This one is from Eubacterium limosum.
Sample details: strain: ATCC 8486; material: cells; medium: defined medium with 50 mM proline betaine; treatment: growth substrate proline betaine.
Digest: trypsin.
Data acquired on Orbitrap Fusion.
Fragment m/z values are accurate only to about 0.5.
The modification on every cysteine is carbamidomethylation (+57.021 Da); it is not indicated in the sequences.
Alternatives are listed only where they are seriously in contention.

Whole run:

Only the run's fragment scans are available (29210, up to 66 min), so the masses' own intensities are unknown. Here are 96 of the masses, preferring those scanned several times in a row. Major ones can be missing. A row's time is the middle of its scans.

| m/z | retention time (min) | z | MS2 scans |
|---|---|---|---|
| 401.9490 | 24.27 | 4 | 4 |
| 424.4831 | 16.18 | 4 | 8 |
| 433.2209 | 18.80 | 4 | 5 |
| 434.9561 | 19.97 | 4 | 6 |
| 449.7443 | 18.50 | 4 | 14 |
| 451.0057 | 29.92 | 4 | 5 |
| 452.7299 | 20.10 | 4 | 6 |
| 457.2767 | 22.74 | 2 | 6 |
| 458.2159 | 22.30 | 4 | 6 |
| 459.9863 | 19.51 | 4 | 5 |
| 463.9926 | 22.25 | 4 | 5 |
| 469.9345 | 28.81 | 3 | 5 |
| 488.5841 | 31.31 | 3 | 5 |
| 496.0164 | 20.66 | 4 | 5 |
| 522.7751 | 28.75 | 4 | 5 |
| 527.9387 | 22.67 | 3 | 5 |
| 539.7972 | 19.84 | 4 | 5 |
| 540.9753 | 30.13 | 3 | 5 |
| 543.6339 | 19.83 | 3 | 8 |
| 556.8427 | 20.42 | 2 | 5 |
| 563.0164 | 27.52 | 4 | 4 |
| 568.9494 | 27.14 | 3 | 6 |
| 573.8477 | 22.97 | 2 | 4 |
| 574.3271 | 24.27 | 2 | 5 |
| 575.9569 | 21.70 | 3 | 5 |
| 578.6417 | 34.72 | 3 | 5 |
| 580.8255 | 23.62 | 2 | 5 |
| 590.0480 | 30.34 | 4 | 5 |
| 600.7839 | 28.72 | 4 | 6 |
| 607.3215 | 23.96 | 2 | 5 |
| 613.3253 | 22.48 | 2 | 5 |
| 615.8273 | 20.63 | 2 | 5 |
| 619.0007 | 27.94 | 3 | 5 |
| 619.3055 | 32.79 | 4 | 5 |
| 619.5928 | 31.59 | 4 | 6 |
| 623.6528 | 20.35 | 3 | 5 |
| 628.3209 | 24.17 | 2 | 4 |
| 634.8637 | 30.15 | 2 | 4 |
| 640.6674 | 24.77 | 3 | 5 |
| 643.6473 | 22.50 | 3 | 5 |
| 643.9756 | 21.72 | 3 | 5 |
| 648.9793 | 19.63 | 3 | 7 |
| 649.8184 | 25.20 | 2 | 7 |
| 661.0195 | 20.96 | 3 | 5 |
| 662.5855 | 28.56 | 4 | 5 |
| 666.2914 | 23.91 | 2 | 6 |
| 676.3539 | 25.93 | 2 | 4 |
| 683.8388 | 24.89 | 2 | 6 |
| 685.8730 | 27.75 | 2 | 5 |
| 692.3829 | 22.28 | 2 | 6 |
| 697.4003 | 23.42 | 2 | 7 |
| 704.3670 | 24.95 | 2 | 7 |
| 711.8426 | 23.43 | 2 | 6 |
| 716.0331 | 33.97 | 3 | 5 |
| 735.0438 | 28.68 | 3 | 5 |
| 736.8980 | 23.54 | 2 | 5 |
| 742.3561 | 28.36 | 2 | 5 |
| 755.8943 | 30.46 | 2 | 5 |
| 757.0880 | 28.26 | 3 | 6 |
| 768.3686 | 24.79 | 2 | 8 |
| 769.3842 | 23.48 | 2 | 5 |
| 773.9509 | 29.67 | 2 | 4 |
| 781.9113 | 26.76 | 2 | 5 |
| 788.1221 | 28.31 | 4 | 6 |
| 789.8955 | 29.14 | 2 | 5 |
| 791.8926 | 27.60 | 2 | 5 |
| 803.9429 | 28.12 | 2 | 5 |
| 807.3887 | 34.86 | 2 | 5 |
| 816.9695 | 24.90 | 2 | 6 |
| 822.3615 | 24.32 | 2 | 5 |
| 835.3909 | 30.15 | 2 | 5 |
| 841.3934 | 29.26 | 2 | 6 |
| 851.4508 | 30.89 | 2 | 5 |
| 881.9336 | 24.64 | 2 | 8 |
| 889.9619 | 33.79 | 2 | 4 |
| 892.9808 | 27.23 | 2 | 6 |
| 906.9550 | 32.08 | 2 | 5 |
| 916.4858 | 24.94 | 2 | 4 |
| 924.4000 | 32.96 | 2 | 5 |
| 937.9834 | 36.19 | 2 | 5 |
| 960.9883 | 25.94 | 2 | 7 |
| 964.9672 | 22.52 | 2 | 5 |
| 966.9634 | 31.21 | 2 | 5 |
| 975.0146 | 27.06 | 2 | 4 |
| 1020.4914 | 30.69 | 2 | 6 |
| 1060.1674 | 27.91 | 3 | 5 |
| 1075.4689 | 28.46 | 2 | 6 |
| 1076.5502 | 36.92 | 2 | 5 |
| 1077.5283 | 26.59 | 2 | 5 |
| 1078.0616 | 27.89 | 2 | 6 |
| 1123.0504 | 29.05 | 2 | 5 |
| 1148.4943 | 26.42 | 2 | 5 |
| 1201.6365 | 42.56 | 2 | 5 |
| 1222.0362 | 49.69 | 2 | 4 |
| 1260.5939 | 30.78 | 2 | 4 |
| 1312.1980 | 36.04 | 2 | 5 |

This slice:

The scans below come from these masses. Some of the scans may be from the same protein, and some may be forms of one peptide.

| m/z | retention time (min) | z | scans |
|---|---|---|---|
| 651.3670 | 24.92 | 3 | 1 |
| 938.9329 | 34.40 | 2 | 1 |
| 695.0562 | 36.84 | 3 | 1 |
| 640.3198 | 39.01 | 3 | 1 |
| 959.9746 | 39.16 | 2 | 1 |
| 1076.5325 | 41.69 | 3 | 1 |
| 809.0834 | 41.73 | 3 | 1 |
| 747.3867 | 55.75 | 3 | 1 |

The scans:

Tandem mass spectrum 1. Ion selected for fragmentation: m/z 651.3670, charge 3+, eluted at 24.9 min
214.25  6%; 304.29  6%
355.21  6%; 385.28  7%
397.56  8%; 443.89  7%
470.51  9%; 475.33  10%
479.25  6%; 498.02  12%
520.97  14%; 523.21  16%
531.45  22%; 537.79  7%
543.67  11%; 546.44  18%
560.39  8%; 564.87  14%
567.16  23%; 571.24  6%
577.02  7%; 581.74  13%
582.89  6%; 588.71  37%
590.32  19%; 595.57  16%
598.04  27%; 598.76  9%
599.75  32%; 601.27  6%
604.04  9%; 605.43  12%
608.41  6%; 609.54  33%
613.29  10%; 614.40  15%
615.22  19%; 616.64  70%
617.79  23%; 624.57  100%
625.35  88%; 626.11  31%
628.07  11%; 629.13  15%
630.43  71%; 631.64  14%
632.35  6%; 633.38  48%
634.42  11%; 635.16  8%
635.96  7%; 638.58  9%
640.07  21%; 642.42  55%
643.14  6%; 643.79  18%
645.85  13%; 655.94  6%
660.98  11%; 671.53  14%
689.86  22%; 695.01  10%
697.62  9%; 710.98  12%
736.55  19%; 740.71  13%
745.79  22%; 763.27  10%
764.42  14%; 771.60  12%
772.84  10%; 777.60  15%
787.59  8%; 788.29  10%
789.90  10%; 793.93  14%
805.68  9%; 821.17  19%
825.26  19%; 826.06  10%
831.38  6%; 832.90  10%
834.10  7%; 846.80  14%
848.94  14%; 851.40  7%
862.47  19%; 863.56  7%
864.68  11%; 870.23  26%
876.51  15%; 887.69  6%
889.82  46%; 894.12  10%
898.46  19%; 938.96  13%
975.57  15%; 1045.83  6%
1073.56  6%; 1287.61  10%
Peaks accounted for: 889.82 = b16++, 870.23 = y15++, 531.45 = y4+, 862.47 = y7+, 825.26 = b15++, 595.57 = b11++, 975.57 = y8+, 614.40 = y5-H2O+, 660.98 = b12++, 763.27 = y6+, 1287.61 = y11+, 479.25 = y8-H2O++, 1073.56 = b10-NH3+, 214.25 = b2+, 632.35 = y5+, 304.29 = y2+
Leading candidate: GRVPVRPTNIVMTINER (prob. 0.99)
Protein: Methylmalonyl-CoA mutase (B2M23_04475, A0AAC9QSC6)

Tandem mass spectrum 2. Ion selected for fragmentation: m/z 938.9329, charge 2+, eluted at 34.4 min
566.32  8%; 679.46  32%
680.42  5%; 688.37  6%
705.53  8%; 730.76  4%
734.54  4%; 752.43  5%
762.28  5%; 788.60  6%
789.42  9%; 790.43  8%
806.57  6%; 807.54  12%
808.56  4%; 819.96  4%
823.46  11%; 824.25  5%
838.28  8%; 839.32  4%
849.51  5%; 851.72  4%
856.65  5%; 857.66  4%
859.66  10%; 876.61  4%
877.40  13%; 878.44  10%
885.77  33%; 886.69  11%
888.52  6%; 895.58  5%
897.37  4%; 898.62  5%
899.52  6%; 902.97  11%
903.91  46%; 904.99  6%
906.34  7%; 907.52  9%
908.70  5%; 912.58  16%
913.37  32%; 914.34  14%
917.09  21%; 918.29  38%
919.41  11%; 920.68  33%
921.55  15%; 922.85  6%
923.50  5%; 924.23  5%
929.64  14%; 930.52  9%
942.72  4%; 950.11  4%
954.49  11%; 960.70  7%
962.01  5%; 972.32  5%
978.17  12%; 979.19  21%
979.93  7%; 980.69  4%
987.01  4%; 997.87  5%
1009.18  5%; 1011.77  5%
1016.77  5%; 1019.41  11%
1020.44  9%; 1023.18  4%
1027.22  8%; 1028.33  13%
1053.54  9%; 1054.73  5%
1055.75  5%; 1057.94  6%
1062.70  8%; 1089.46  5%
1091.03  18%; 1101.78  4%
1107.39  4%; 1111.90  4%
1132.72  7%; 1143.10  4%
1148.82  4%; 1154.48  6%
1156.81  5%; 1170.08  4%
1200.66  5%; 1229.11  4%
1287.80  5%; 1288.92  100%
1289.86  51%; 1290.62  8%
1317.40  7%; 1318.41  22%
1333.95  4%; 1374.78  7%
Peaks accounted for: 807.54 = b8-NH3+, 954.49 = y9+, 823.46 = y8+, 1053.54 = y10+, 906.34 = b9-NH3+, 923.50 = b9+, 1054.73 = y10+ isotope, 752.43 = y7+, 1200.66 = y11+
Leading candidate: NFGALSSFVMADSMGQSK (prob. 0.90)
Protein: Methylmalonyl-CoA mutase (B2M23_04475, A0AAC9QSC6)

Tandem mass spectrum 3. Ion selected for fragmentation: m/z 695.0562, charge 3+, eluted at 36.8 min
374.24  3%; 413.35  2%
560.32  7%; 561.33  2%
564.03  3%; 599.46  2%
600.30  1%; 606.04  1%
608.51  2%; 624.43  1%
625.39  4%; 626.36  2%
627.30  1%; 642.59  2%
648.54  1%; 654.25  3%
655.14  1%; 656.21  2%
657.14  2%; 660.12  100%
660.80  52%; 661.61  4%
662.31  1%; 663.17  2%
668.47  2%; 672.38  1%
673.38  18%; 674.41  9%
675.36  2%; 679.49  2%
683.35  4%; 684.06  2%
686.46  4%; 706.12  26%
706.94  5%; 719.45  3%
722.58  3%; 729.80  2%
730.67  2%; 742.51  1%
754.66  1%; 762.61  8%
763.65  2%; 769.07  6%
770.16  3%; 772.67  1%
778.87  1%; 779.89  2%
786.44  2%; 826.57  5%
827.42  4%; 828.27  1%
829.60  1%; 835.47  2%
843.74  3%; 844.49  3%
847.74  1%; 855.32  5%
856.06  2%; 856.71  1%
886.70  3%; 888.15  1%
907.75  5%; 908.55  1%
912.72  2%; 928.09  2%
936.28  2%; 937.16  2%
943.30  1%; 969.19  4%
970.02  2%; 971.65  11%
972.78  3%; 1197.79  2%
Peaks accounted for: -
Leading candidate: no peptide assigned

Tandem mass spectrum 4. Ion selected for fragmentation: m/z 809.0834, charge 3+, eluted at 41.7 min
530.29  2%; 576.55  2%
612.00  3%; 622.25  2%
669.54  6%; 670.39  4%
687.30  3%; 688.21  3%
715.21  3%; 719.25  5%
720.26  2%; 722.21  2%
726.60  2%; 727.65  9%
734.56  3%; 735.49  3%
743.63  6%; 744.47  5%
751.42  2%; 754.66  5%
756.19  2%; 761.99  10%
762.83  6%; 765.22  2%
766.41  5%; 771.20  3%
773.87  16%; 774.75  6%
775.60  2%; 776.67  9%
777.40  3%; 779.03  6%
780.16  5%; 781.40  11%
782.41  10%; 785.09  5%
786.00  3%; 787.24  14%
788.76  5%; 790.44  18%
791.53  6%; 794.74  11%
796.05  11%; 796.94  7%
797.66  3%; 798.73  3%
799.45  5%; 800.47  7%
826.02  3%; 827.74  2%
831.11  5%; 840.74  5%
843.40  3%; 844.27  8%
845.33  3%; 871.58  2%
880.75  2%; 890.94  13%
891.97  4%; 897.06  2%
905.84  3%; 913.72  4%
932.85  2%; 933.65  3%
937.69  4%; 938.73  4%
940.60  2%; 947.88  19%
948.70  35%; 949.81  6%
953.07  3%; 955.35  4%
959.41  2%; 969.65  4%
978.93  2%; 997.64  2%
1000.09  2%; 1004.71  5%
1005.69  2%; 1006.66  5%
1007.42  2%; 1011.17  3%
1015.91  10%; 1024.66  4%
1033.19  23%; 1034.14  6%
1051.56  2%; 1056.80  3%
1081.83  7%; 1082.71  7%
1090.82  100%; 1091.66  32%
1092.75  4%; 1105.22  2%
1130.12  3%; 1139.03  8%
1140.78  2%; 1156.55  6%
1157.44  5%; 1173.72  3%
Peaks accounted for: 1090.82 = y21++, 1033.19 = y20++, 947.88 = y18++, 890.94 = y17++, 727.65 = y21+++, 776.67 = y15++, 800.47 = y8+, 871.58 = y9+, 530.29 = b5+
Leading candidate: IMN[Deamidated]GLDDLDVDITHAGEILGALK via the M+1 peak (prob. 0.90)
Protein: Methylmalonyl-CoA mutase (B2M23_04475, A0AAC9QSC6)

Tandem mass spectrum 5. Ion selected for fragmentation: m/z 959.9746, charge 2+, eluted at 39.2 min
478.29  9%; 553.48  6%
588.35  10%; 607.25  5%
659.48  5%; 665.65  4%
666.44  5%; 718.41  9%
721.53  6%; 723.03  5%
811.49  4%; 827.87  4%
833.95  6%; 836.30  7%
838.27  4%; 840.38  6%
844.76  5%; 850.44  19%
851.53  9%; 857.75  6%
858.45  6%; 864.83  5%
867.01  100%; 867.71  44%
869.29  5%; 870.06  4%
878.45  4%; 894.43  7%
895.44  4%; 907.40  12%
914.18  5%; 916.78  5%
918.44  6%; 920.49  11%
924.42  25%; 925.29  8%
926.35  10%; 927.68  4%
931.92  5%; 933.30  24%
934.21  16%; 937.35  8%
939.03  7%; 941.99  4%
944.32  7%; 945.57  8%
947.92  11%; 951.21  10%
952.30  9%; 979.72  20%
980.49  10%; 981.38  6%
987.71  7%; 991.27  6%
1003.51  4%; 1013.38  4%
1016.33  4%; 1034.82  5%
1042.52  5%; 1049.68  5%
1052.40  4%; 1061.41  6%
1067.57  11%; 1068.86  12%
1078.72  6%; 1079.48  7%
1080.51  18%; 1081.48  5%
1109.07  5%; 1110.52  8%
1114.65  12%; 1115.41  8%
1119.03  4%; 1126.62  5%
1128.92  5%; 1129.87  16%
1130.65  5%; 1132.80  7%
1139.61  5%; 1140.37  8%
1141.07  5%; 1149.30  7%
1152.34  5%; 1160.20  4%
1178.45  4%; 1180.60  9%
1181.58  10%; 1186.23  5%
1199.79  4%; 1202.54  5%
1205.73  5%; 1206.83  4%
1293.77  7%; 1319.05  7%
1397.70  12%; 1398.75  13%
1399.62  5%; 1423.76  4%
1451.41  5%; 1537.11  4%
Peaks accounted for: 867.01 = y15++, 1068.86 = b10+, 1067.57 = y9+, 1181.58 = b11-H2O+, 951.21 = prec-H2O++, 478.29 = y4+, 1180.60 = y10+, 1293.77 = y11+, 721.53 = b7-H2O+, 607.25 = y5+, 1199.79 = b11+, 1423.76 = b13-H2O+
Leading candidate: SVPVQDILDTMIESESR (prob. 0.99)
Protein: Methylmalonyl-CoA mutase (B2M23_04475, A0AAC9QSC6)

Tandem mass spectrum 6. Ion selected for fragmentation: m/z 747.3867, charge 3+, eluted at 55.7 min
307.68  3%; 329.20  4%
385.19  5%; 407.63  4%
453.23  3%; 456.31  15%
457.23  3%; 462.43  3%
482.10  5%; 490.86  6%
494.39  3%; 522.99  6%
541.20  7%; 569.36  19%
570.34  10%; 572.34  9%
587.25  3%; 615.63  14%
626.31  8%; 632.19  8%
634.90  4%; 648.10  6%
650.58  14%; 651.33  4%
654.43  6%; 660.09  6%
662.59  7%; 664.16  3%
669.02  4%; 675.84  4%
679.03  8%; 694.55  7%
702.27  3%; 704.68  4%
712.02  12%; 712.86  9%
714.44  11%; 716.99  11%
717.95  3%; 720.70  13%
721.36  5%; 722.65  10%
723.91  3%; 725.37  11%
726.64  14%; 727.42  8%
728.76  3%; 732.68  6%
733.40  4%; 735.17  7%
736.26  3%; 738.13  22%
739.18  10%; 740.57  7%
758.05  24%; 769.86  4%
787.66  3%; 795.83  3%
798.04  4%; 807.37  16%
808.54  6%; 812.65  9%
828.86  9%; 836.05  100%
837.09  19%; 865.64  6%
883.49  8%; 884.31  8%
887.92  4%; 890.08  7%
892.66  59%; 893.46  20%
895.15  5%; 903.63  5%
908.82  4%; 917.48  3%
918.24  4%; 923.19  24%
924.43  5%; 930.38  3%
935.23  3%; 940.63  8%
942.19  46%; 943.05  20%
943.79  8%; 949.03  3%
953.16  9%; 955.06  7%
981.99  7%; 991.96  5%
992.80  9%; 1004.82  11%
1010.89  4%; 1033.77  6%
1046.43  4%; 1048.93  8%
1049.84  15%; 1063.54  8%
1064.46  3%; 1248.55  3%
Peaks accounted for: -
Leading candidate: no confident match

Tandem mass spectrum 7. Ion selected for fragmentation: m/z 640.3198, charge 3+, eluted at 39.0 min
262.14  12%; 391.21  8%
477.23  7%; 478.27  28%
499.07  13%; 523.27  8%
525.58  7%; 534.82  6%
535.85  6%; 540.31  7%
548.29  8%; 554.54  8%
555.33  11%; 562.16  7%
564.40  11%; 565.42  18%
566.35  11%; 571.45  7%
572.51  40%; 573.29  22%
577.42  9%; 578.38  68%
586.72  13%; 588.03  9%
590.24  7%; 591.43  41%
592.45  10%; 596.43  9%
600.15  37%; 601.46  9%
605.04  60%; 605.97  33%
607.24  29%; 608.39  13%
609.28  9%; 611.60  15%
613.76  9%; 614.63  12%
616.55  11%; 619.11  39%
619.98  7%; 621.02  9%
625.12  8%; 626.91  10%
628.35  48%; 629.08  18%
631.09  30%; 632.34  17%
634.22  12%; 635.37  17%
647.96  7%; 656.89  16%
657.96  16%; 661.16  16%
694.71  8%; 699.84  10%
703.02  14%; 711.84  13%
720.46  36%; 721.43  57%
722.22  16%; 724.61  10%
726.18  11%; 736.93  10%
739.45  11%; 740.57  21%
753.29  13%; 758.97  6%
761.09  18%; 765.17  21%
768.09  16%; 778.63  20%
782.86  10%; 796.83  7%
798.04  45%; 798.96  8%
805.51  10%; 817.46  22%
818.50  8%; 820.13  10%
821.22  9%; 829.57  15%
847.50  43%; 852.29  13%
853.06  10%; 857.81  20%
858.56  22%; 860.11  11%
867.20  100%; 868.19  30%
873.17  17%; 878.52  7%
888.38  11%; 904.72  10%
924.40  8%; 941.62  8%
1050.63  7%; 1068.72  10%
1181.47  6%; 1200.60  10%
The same neutral mass as scan 5, at another charge and at about the same time. Shared peaks include that scan's b10+, y4+, y5+ and y15++.
Peaks accounted for: 867.20 = y15++, 721.43 = b13++, 600.15 = b11++, 720.46 = y6+, 607.24 = y5+, 478.27 = y4+, 765.17 = b14++, 873.17 = b16++, 656.89 = b12++, 829.57 = b15++, 608.39 = y5+ isotope, 262.14 = y2+, 739.45 = b7+, 1068.72 = b10+, 391.21 = y3+, 590.24 = y5-NH3+
Leading candidate: SVPVQDILDTMIESESR (prob. 0.99)
Protein: Methylmalonyl-CoA mutase (B2M23_04475, A0AAC9QSC6)

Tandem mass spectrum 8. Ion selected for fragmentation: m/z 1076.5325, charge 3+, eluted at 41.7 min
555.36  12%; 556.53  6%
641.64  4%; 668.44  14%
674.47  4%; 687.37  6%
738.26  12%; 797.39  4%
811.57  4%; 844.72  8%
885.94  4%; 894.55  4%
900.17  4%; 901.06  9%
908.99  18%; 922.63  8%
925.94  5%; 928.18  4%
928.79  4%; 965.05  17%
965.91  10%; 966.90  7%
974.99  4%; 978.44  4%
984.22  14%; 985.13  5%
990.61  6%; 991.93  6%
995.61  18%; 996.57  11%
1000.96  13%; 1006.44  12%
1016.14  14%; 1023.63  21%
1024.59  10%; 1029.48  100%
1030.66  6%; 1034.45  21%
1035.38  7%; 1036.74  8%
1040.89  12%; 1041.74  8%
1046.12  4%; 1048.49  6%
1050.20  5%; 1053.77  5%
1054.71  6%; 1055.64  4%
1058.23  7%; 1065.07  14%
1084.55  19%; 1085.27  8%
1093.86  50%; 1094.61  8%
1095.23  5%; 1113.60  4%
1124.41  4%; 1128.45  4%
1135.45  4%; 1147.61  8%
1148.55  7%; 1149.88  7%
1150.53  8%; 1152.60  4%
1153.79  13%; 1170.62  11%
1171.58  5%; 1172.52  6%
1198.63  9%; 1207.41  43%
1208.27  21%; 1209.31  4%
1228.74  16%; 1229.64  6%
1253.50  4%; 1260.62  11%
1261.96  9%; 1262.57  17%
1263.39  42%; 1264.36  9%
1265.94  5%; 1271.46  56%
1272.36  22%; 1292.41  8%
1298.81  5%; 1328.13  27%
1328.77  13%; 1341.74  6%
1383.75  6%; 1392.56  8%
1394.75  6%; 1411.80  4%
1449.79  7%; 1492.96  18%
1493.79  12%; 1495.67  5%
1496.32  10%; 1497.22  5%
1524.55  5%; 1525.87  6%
Peaks accounted for: 1029.48 = y20++, 1271.46 = y24++, 1093.86 = y21++, 1207.41 = y23++, 1328.13 = y25++, 1034.45 = y10+, 908.99 = y17++, 1000.96 = y19++, 1040.89 = b19++, 1260.62 = y12+, 1170.62 = b10+, 1147.61 = y11+, 1392.56 = y26++, 1150.53 = y22++, 1449.79 = y27++, 1035.38 = y10+ isotope, 1148.55 = y11+ isotope, 1341.74 = y13-H2O+, 1171.58 = b10+ isotope, 797.39 = b7-NH3+, 1152.60 = b10-H2O+, 674.47 = y6+, 1411.80 = b13+
Leading candidate: EISDQIQNLEGALQDVN[Deamidated]VIIGSTDGHEFGK (prob. 0.75) or EISDQIQNLEGALQ[Deamidated]DVNVIIGSTDGHEFGK (prob. 0.10)
Protein: Methylmalonyl-CoA mutase (B2M23_04475, A0AAC9QSC6)

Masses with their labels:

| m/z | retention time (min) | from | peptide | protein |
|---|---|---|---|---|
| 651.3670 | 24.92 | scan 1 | GRVPVRPTNIVMTINER | Methylmalonyl-CoA mutase (A0AAC9QSC6) |
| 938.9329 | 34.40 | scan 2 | NFGALSSFVMADSMGQSK | Methylmalonyl-CoA mutase (A0AAC9QSC6) |
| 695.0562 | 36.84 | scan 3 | unassigned | - |
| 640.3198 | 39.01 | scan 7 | SVPVQDILDTMIESESR | Methylmalonyl-CoA mutase (A0AAC9QSC6) |
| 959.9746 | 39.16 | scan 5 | SVPVQDILDTMIESESR | Methylmalonyl-CoA mutase (A0AAC9QSC6) |
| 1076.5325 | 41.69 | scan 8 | EISDQIQNLEGALQDVN[Deamidated]VIIGSTDGHEFGK (site uncertain) | Methylmalonyl-CoA mutase (A0AAC9QSC6) |
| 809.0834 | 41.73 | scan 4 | IMN[Deamidated]GLDDLDVDITHAGEILGALK via the M+1 peak | Methylmalonyl-CoA mutase (A0AAC9QSC6) |
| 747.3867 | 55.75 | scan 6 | unassigned | - |

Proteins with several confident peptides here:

- Scans 1, 2, 4, 5, 7 and 8: 5 peptides of Methylmalonyl-CoA mutase (B2M23_04475, A0AAC9QSC6). These scans cover residues 291-308, 376-398, 421-437, 440-469 and 489-505 of its 581 residues.